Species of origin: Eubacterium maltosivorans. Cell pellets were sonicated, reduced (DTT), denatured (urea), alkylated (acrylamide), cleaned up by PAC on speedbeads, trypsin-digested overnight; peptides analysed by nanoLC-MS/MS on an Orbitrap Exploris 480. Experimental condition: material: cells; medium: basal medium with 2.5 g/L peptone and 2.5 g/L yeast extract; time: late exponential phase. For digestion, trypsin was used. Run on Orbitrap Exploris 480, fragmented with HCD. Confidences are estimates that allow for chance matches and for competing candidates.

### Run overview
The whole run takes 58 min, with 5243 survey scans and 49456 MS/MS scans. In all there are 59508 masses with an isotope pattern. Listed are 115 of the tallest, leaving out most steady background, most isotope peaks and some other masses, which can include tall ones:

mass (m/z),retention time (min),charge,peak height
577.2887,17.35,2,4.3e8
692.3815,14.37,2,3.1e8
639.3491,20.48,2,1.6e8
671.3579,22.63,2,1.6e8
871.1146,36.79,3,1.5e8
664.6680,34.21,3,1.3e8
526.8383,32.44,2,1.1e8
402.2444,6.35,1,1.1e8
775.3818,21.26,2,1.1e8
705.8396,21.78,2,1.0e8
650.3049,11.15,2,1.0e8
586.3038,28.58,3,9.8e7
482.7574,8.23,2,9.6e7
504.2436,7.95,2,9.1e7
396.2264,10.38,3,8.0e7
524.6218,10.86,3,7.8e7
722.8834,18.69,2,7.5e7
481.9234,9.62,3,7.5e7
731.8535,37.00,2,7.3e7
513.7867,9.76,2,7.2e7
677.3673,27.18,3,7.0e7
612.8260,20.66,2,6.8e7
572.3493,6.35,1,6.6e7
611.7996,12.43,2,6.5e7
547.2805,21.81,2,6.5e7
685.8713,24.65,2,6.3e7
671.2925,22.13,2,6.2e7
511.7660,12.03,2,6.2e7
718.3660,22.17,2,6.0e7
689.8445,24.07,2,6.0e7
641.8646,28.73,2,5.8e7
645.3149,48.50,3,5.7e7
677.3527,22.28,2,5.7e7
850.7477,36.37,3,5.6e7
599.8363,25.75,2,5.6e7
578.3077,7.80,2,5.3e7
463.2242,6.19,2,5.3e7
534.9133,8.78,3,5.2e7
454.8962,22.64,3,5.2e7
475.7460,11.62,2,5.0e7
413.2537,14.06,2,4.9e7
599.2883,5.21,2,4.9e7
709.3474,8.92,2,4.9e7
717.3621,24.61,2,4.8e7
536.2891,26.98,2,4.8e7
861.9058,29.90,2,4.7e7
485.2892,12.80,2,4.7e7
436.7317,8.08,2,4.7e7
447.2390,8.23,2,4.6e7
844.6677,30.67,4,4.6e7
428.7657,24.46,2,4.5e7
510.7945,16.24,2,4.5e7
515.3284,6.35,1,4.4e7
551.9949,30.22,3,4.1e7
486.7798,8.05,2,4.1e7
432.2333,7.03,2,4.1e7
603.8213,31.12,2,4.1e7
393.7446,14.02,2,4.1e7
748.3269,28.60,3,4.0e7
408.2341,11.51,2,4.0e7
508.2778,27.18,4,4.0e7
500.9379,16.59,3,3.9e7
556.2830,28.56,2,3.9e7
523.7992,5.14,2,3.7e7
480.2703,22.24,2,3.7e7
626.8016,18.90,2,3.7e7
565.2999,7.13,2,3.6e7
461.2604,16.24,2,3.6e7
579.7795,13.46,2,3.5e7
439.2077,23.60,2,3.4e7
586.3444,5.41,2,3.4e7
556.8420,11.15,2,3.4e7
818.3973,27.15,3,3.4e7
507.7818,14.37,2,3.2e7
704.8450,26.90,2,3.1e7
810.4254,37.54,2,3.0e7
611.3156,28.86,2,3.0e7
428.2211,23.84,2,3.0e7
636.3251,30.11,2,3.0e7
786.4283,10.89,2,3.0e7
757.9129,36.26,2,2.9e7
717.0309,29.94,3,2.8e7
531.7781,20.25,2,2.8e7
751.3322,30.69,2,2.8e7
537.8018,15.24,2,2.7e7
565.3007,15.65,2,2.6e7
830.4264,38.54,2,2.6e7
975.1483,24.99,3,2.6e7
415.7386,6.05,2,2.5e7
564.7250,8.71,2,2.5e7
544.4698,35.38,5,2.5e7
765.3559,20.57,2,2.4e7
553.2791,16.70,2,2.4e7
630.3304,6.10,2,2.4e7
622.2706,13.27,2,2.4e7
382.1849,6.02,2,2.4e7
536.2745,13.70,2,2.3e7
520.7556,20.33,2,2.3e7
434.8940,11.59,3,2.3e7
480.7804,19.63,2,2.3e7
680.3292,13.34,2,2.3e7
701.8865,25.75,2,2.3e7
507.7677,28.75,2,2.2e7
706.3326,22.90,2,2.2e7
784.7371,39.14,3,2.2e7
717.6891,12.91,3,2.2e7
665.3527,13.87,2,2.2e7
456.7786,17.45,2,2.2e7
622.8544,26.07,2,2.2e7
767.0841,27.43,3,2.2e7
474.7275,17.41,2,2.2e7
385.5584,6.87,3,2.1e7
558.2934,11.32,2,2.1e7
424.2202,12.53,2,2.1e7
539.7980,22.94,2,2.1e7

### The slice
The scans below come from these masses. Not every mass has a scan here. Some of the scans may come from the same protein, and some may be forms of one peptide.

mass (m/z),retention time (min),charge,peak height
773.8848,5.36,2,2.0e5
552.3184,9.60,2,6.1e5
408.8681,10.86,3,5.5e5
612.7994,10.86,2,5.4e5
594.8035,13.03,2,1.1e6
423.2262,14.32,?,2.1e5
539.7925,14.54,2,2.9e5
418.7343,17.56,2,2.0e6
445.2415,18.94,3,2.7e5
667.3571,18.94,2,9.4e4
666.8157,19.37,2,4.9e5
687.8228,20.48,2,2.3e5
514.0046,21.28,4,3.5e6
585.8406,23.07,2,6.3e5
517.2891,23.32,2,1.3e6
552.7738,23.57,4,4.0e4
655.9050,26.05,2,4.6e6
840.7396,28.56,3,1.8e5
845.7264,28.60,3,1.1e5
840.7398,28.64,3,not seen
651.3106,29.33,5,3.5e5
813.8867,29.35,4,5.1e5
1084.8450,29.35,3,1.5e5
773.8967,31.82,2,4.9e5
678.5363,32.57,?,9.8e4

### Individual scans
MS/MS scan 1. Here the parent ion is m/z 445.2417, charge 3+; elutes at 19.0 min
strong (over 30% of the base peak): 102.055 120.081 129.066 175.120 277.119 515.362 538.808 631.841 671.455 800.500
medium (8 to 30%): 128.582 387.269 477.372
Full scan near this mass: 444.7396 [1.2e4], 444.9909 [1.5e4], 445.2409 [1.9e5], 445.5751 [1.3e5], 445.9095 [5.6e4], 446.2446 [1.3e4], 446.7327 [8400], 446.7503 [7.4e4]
Peak identities: y1 +R 175.120; y3 +VL 387.269; y4 +K 515.362; y6 +GV 671.455; y7 +E 800.500; y9^2 +FE 538.808; y11^2 +GE 631.841; b2 +AG 129.066; EF internal 277.119; imm. E 102.055; imm. F 120.081
Proposed sequence: AGEFEEGVKVLR [0.99]
Source protein: Glutamine--tRNA ligase (CPZ25_004265, A0A4P9C544)

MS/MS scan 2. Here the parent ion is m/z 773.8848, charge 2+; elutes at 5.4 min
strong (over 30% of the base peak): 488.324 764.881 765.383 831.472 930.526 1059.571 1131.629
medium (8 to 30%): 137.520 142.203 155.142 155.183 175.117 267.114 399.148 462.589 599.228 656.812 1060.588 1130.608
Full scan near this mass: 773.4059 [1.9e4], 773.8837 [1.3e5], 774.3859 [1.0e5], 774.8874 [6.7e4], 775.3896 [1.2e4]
Peak identities: y1 +R 175.117; y4 +KGK 488.324; y8 930.526; y9 +E 1059.571; y10 +A 1130.608; b4-18 399.148; b6-18 599.228; parent-18^2 764.881; parent-18^2 13C 765.383
Proposed sequence: EGETAEVEVDKGKR [0.90]
Source protein: Pyruvate carboxylase (CPZ25_016565, A0A4V1GMD1)

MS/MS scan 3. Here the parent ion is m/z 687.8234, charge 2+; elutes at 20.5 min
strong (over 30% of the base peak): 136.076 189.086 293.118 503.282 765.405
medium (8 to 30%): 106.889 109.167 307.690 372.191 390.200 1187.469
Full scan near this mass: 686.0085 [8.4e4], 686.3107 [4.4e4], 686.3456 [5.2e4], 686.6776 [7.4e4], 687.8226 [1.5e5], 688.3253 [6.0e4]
Peak identities: y3 +ENK 390.200; y4 +I 503.282; y6 +YV 765.405; b2 +ST 189.086; y3-18 372.191; imm. Y 136.076
Proposed sequence: STYEEYVIENK [0.90]
Source protein: Trimethylamine methyltransferase (CPZ25_018055, A0A4V1GMF8)

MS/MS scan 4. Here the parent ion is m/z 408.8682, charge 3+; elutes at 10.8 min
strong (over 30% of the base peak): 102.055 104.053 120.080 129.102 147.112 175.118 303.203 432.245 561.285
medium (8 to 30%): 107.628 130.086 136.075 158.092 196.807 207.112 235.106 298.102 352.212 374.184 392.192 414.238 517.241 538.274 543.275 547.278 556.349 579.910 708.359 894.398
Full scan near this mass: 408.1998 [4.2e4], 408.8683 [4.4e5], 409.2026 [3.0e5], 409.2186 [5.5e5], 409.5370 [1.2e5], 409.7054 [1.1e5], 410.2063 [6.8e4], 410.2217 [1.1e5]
Peak identities: y1 +K 147.112; y3 +GV 303.203; y4 +E 432.245; y5 +E 561.285; y6 +F 708.359; y10^2 547.278; b5 517.241; y1-18 129.102; y1-17 130.086; y4-18 414.238; y5-18 543.275; y10-18^2 538.274; imm. E 102.055; imm. M 104.053; imm. F 120.080
Proposed sequence: MKAGEFEEGVK [0.99]
Source protein: Glutamine--tRNA ligase (CPZ25_004265, A0A4P9C544)

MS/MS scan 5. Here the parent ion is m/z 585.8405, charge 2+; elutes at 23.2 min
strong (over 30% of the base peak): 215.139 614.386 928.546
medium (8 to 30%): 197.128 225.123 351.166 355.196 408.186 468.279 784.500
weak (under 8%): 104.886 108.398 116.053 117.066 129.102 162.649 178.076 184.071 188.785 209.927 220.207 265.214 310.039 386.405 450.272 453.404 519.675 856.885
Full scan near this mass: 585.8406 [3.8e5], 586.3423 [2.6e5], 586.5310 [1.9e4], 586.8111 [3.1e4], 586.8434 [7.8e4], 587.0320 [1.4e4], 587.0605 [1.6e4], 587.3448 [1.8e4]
Peak identities: y6 614.386; y8 +GI 784.500; y10 +GS 928.546; y1-18 129.102; b2-18 225.123; a2 215.139; SGIP internal 355.196; PGTVL internal 468.279
Proposed sequence: EIGSGIPGTVLK [0.90]
Source protein: Pyruvate carboxylase (CPZ25_016565, A0A4V1GMD1)

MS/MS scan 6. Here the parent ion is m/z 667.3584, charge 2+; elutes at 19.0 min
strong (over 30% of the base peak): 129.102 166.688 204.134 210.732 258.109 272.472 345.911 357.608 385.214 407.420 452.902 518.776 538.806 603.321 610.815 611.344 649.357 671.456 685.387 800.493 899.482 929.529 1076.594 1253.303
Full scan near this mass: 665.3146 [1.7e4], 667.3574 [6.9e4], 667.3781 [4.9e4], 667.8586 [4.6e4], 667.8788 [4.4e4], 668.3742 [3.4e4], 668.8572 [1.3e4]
The same neutral mass as scan 1, at another charge and at about the same time. Recurring here: that scan's y6, y7 and y9^2.
Peak identities: y6 671.456; y7 +E 800.493; y8 +E 929.529; y9 +F 1076.594; y9^2 538.806; y10^2 +E 603.321; b3 +AGE 258.109
Proposed sequence: AGEFEEGVKVLR [0.90]
Source protein: Glutamine--tRNA ligase (CPZ25_004265, A0A4P9C544)

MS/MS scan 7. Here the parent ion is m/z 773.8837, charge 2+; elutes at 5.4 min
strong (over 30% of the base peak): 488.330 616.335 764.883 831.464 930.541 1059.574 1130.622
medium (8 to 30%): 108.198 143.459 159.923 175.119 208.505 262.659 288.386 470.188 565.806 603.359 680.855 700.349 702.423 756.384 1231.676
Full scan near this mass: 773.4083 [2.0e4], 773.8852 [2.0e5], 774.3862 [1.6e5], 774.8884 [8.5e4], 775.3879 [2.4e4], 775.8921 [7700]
Same precursor as scan 2 and at about the same time. Recurring here: that scan's y1, y4, y8, y9 and y10.
Peak identities: y1 +R 175.119; y4 +KGK 488.330; y5 +D 603.359; y6 +V 702.423; y7 +E 831.464; y8 +V 930.541; y9 +E 1059.574; y10 +A 1130.622; y10^2 565.806; y11 +T 1231.676; y11^2 616.335; y12^2 +E 680.855; y13-18^2 700.349; b5-18 470.188; parent-18^2 764.883
Proposed sequence: EGETAEVEVDKGKR [0.90]
Source protein: Pyruvate carboxylase (CPZ25_016565, A0A4V1GMD1)

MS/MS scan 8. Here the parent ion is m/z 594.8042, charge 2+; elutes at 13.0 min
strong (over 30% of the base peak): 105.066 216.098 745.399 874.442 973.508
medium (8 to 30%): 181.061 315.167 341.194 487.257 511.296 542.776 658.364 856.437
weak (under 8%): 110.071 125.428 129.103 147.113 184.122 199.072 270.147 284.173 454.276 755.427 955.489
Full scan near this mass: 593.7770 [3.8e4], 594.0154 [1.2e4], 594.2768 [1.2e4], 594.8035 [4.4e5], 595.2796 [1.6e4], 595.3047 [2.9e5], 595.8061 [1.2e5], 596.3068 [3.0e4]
Peak identities: y1 +K 147.113; y2 +H 284.173; y3 +G 341.194; y4 +L 454.276; y5 +G 511.296; y6 +F 658.364; y7 +S 745.399; y8 +E 874.442; y9 +V 973.508; y9^2 487.257; b2 +SQ 216.098; b3 +V 315.167; y1-18 129.103; y8-18 856.437; y9-18 955.489; y10-17^2 542.776; b2-17 199.072; imm. H 110.071
Proposed sequence: SQVESFGLGHK [0.99]
Source protein: Pyruvate carboxylase (CPZ25_016565, A0A4V1GMD1)

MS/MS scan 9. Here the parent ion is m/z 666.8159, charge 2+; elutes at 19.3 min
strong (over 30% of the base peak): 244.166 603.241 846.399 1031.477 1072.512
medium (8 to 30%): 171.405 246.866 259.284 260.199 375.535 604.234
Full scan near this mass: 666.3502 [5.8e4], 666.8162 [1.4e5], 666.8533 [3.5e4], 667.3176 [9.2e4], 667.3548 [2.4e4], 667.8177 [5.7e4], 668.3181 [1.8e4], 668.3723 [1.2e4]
Peak identities: y2 +PK 244.166; y8 846.399; y10 +GQ 1031.477; PEGGFD internal 603.241
Proposed sequence: GMIGQPEGGFDPK [0.90]
Source protein: Pyruvate carboxylase (CPZ25_016565, A0A4V1GMD1)

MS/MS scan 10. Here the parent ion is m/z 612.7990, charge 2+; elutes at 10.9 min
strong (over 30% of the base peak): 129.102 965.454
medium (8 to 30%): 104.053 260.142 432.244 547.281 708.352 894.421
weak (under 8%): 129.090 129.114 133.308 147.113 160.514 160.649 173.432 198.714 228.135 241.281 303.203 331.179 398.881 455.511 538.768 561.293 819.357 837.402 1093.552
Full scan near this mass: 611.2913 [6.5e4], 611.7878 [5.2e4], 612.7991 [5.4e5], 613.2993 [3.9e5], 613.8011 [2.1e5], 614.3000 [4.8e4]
The same neutral mass as scan 4, at another charge and at about the same time. Recurring here: that scan's y1, y3, y4, y5, y6 and y10^2.
Peak identities: y1 +K 147.113; y3 +GV 303.203; y4 +E 432.244; y5 +E 561.293; y6 +F 708.352; y7 +E 837.402; y8 +G 894.421; y9 +A 965.454; y10 +K 1093.552; y10^2 547.281; b2 +MK 260.142; b3 +A 331.179; y1-18 129.102; y10-17^2 538.768; imm. M 104.053
Proposed sequence: MKAGEFEEGVK [0.99]
Source protein: Glutamine--tRNA ligase (CPZ25_004265, A0A4P9C544)

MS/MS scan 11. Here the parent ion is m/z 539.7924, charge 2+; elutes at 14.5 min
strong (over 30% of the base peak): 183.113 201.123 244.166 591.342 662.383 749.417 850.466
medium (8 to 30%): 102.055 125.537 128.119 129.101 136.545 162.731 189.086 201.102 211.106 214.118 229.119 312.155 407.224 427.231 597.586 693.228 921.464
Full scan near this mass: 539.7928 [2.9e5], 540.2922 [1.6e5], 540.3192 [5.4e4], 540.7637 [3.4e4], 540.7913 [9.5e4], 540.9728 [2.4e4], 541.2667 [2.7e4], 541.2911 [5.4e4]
Peak identities: y2 +PK 244.166; y3 +Y 407.224; y5 +AL 591.342; y6 +A 662.383; y7 +S 749.417; y8 +T 850.466; b2 +EV 229.119; y1-18 129.101; b2-18 211.106; b3-18 312.155; a1 102.055; a2 201.123; TS internal 189.086
Proposed sequence: EVTSAALYPK [0.99]
Source protein: Pyruvate carboxylase (CPZ25_016565, A0A4V1GMD1)

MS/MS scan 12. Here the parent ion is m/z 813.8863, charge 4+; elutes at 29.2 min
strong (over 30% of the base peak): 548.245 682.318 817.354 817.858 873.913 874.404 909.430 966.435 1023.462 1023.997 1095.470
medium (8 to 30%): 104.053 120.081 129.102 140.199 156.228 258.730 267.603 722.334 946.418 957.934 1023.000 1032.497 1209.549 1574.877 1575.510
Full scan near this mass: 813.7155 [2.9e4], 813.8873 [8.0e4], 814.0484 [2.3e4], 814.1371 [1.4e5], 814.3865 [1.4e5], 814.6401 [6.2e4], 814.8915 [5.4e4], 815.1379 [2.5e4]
Peak identities: y5 682.318; y8 +NHV 1032.497; y13^2 817.354; y14^2 +I 873.913; y15^2 +A 909.430; y16^2 +N 966.435; y17^2 +I 1023.000; b9 1095.470; b9^2 548.245; y16-17^2 957.934; imm. M 104.053; imm. F 120.081; y13^2 13C 817.858
Proposed sequence: METNEKTNFIINAIDEDNKNHVYTNER [0.90]
Source protein: Glutamine--tRNA ligase (CPZ25_004265, A0A4P9C544)

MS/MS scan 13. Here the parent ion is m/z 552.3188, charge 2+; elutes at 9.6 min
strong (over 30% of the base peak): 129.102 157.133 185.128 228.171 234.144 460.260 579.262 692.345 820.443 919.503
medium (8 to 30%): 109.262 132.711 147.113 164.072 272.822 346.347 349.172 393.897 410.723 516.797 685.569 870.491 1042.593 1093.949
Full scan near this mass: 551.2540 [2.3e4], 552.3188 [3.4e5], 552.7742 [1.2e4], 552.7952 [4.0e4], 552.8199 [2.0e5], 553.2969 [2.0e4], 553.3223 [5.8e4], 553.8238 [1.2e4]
Peak identities: y1 +K 147.113; y2 +S 234.144; y3 +D 349.172; y5 +TE 579.262; y6 +L 692.345; y7 +K 820.443; y7^2 410.723; y8 +V 919.503; y8^2 460.260; y9^2 +I 516.797; b2 +AI 185.128; b8 870.491; y1-18 129.102; a2 157.133; VK internal 228.171
Proposed sequence: AIVKLTEDSK [0.99]
Source protein: Large ribosomal subunit protein uL23 (rplW, A0A4P9C8C2)

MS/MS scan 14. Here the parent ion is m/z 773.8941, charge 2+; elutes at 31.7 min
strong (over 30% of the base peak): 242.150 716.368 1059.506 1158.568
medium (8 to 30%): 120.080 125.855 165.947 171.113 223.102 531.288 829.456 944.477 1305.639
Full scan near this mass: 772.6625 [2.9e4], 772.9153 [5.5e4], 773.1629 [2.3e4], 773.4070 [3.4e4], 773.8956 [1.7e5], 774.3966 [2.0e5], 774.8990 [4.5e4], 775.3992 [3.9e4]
Peak identities: y4 531.288; y6 +NA 716.368; y7 +L 829.456; y8 +D 944.477; y9 +D 1059.506; y10 +V 1158.568; y11 +F 1305.639; b2 +GL 171.113; b3 +A 242.150; imm. F 120.080
Proposed sequence: GLAFVDDLNADQIR [0.99]
Source protein: Glutamine--tRNA ligase (CPZ25_004265, A0A4P9C544)

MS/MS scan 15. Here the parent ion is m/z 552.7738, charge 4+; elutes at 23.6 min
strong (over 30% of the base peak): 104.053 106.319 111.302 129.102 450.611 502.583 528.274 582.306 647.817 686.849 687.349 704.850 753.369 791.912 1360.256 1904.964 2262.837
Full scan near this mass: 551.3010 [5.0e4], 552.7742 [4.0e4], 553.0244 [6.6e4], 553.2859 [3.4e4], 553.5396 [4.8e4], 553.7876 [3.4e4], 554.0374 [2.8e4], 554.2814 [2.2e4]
Peak identities: y9^2 582.306; y10^2 +M 647.817; y11^2 +N 704.850; y12^2 +P 753.369; y12^3 502.583; imm. M 104.053
Proposed sequence: AKIDMGSPNMNMRDPVIYR [0.60]
Source protein: Glutamine--tRNA ligase (CPZ25_004265, A0A4P9C544), if the peptide is right

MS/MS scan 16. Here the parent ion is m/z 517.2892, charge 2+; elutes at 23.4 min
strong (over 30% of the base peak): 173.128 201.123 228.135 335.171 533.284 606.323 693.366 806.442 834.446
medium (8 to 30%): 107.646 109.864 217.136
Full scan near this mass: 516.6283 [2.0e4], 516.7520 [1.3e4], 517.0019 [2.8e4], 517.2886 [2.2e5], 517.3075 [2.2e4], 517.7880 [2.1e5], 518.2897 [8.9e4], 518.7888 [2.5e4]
Peak identities: y3 +MGK 335.171; y6 +GTI 606.323; y7 +S 693.366; y8 +L 806.442; b2 +LN 228.135; LS-28 internal 173.128; LS internal 201.123
Proposed sequence: LNLSGTIMGK [0.90]
Source protein: Glutamine--tRNA ligase (CPZ25_004265, A0A4P9C544)

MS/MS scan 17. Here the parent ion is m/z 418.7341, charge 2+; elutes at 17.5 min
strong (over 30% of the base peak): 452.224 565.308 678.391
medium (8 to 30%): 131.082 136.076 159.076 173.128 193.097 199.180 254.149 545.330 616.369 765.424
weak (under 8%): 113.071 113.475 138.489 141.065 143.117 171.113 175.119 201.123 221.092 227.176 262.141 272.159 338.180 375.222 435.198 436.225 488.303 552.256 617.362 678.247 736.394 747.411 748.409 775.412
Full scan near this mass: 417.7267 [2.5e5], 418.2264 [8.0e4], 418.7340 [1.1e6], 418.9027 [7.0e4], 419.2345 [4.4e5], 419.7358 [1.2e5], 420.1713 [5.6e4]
Peak identities: y1 +R 175.119; y2 +Y 338.180; y3 +N 452.224; y4 +L 565.308; y5 +L 678.391; y6 +S 765.424; b2 +AS 159.076; b3 +L 272.159; y3-17 435.198; y6-18 747.411; b2-18 141.065; b3-18 254.149; a2 131.082; SL-28 internal 173.128; LL-28 internal 199.180; SL internal 201.123; LL internal 227.176; imm. Y 136.076
Proposed sequence: ASLLNYR [0.99]
Source protein: Glutamine--tRNA ligase (CPZ25_004265, A0A4P9C544)

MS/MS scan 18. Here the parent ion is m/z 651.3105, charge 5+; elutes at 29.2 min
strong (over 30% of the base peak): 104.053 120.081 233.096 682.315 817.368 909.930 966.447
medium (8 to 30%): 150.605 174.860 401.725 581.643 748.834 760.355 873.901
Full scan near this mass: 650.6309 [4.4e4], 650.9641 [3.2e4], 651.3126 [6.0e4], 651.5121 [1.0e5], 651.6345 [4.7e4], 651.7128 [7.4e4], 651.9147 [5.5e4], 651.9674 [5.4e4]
Same neutral mass as scan 12, at another charge and at about the same time. Shared peaks include scan 12's y5, y13^2, y14^2 and y16^2.
Peak identities: y5 682.315; y13^2 817.368; y14^2 +I 873.901; y16^2 +NA 966.447; a2 233.096; imm. M 104.053; imm. F 120.081
Proposed sequence: METNEKTNFIINAIDEDNKNHVYTNER [0.60]
Source protein: Glutamine--tRNA ligase (CPZ25_004265, A0A4P9C544), if the peptide is right

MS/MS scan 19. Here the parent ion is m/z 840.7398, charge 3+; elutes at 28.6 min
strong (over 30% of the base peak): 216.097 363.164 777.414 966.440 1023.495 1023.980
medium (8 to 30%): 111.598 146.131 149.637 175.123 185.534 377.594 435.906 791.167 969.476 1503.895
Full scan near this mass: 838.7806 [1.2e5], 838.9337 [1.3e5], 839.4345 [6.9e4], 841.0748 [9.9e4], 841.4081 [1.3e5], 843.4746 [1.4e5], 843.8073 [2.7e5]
Peak identities: y16^2 966.440; b2 +TN 216.097; b3 +F 363.164
Proposed sequence: TNFIINAIDEDNKNHVYTNER [0.60]
Source protein: Glutamine--tRNA ligase (CPZ25_004265, A0A4P9C544), if the peptide is right

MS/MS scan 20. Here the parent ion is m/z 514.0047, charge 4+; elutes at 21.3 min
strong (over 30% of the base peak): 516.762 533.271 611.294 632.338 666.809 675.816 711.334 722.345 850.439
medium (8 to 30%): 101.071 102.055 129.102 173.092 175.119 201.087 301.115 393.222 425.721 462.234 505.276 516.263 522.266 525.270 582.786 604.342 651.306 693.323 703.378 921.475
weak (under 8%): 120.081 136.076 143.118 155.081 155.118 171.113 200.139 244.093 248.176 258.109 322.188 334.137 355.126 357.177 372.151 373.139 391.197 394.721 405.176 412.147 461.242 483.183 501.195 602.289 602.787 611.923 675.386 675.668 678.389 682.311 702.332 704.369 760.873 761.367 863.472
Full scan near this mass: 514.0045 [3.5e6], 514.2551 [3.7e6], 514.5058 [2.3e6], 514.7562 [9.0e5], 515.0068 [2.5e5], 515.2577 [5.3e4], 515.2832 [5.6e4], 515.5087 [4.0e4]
Peak identities: y1 +R 175.119; y2 +F 322.188; y3 +A 393.222; y4 +E 522.266; y5 +E 651.306; y6 +A 722.345; y7 +K 850.439; y7^2 425.721; y8 +A 921.475; y8^2 461.242; y9^2 +Q 525.270; y10^2 +D 582.786; y11^2 +G 611.294; y12^2 +E 675.816; y13^2 +A 711.334; y14^2 +V 760.873; b3 +KFD 391.197; b4 +A 462.234; b5 +A 533.271; b6 +V 632.338; b7 +A 703.378; b12^2 602.289; y9-18^2 516.263; y9-17^2 516.762; y11-17^2 602.787; y12-18^2 666.809; y13-18^2 702.332; a2 248.176; a5 505.276; a6 604.342; a7 675.386; AV-28 internal 143.118; AV internal 171.113; AE-28 internal 173.092; AK internal 200.139; AE internal 201.087; DQ internal 244.093; DAA internal 258.109; GDQ internal 301.115; FDA internal 334.137; DAAV internal 357.177; GDQA internal 372.151; FDAA internal 405.176; imm. Q 101.071; imm. E 102.055; imm. F 120.081
Proposed sequence: KFDAAVAEGDQAKAEEAFR [0.99]
Source protein: Small ribosomal subunit protein bS20 (rpsT, A0A4P9CCE3)

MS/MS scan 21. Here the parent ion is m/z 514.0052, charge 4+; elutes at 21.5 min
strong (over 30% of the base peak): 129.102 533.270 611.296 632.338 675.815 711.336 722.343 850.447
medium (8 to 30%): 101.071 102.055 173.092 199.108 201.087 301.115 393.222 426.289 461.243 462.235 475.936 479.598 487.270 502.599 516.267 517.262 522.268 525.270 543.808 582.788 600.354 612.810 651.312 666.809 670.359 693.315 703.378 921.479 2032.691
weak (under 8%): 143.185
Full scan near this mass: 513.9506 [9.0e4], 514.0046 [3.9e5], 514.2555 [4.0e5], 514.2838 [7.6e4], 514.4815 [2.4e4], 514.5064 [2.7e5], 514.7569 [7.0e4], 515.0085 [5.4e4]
Same precursor as scan 20 and at about the same time. Shared peaks include that scan's y7, y8, y8^2, y9^2, y10^2, y11^2, y12^2 and y13^2.
Peak identities: y3 +AFR 393.222; y4 +E 522.268; y5 +E 651.312; y6 +A 722.343; y7 +K 850.447; y8 +A 921.479; y8^2 461.243; y9^2 +Q 525.270; y10^2 +D 582.788; y11^2 +G 611.296; y12^2 +E 675.815; y13^2 +A 711.336; b4 462.235; b5 +A 533.270; b6 +V 632.338; b7 +A 703.378; y9-18^2 516.267; y12-18^2 666.809; AE-28 internal 173.092; AE internal 201.087; GDQ internal 301.115; imm. Q 101.071; imm. E 102.055
Proposed sequence: KFDAAVAEGDQAKAEEAFR [0.99]
Source protein: Small ribosomal subunit protein bS20 (rpsT, A0A4P9CCE3)

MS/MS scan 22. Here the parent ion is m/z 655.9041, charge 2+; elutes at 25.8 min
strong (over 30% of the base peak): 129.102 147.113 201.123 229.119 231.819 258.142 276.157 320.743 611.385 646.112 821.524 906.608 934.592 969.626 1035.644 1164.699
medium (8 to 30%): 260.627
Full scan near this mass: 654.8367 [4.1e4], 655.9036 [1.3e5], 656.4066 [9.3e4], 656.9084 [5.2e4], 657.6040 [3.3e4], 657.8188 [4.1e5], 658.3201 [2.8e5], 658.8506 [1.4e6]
Peak identities: y1 +K 147.113; y2 +E 276.157; y8 969.626; b2 +DI 229.119; b5 +IIR 611.385; b7 +PL 821.524; b8 +I 934.592; b9 +T 1035.644; b10 +E 1164.699; y1-18 129.102; y2-18 258.142; a2 201.123; a8 906.608
Proposed sequence: DIIIRPLITEK [0.99]
Source protein: Large ribosomal subunit protein uL23 (rplW, A0A4P9C8C2)

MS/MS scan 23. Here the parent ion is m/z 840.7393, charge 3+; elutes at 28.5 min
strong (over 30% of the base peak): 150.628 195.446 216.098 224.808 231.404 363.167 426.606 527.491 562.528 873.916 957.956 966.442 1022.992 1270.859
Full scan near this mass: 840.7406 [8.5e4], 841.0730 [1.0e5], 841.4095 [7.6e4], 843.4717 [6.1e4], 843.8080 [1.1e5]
Compared with scan 12, this peptide measures about 732.32 Da lighter. Shared peaks include that scan's y14^2, y16^2 and y17^2.
Peak identities: y14^2 873.916; y16^2 +NA 966.442; y17^2 +I 1022.992; b2 +TN 216.098; b3 +F 363.167
Proposed sequence: TNFIINAIDEDNKNHVYTNER [0.90]
Source protein: Glutamine--tRNA ligase (CPZ25_004265, A0A4P9C544)

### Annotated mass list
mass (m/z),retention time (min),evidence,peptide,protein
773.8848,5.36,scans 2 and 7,EGETAEVEVDKGKR,Pyruvate carboxylase (A0A4V1GMD1)
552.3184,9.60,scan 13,AIVKLTEDSK,rplW
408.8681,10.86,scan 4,MKAGEFEEGVK,Glutamine--tRNA ligase (A0A4P9C544)
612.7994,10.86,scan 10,MKAGEFEEGVK,Glutamine--tRNA ligase (A0A4P9C544)
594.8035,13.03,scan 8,SQVESFGLGHK,Pyruvate carboxylase (A0A4V1GMD1)
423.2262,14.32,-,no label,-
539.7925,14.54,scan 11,EVTSAALYPK,Pyruvate carboxylase (A0A4V1GMD1)
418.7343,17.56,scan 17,ASLLNYR,Glutamine--tRNA ligase (A0A4P9C544)
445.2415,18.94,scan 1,AGEFEEGVKVLR,Glutamine--tRNA ligase (A0A4P9C544)
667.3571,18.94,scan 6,AGEFEEGVKVLR,Glutamine--tRNA ligase (A0A4P9C544)
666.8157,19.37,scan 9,GMIGQPEGGFDPK,Pyruvate carboxylase (A0A4V1GMD1)
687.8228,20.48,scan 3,STYEEYVIENK,Trimethylamine methyltransferase (A0A4V1GMF8)
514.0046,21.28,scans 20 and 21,KFDAAVAEGDQAKAEEAFR,rpsT
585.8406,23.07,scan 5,EIGSGIPGTVLK,Pyruvate carboxylase (A0A4V1GMD1)
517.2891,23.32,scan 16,LNLSGTIMGK,Glutamine--tRNA ligase (A0A4P9C544)
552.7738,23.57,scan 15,AKIDMGSPNMNMRDPVIYR (uncertain),"Glutamine--tRNA ligase (A0A4P9C544), if the peptide is right"
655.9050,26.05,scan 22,DIIIRPLITEK,rplW
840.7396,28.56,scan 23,TNFIINAIDEDNKNHVYTNER,Glutamine--tRNA ligase (A0A4P9C544)
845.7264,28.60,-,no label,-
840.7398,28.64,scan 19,TNFIINAIDEDNKNHVYTNER (uncertain),"Glutamine--tRNA ligase (A0A4P9C544), if the peptide is right"
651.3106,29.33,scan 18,METNEKTNFIINAIDEDNKNHVYTNER (uncertain),"Glutamine--tRNA ligase (A0A4P9C544), if the peptide is right"
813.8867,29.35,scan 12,METNEKTNFIINAIDEDNKNHVYTNER,Glutamine--tRNA ligase (A0A4P9C544)
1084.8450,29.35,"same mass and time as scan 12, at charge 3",METNEKTNFIINAIDEDNKNHVYTNER,Glutamine--tRNA ligase (A0A4P9C544)
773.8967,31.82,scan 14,GLAFVDDLNADQIR,Glutamine--tRNA ligase (A0A4P9C544)
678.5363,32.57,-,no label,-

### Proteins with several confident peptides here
- Scans 1, 4, 6, 10, 12, 14, 16, 17 and 23: 7 peptides of Glutamine--tRNA ligase (CPZ25_004265, A0A4P9C544). These scans cover residues 1-27, 47-53, 118-131, 161-174 and 264-273 of its 556 residues. Scans 15, 18 and 19 may belong here too.
- Scans 2, 5, 7, 8, 9 and 11: 5 peptides of Pyruvate carboxylase (CPZ25_016565, A0A4V1GMD1). These scans cover residues 838-848, 912-924, 968-977, 1006-1019 and 1075-1086 of its 1142 residues.
- Scans 13 and 22: 2 peptides of Large ribosomal subunit protein uL23 (rplW, A0A4P9C8C2). These scans cover residues 6-16 and 79-88 of its 96 residues.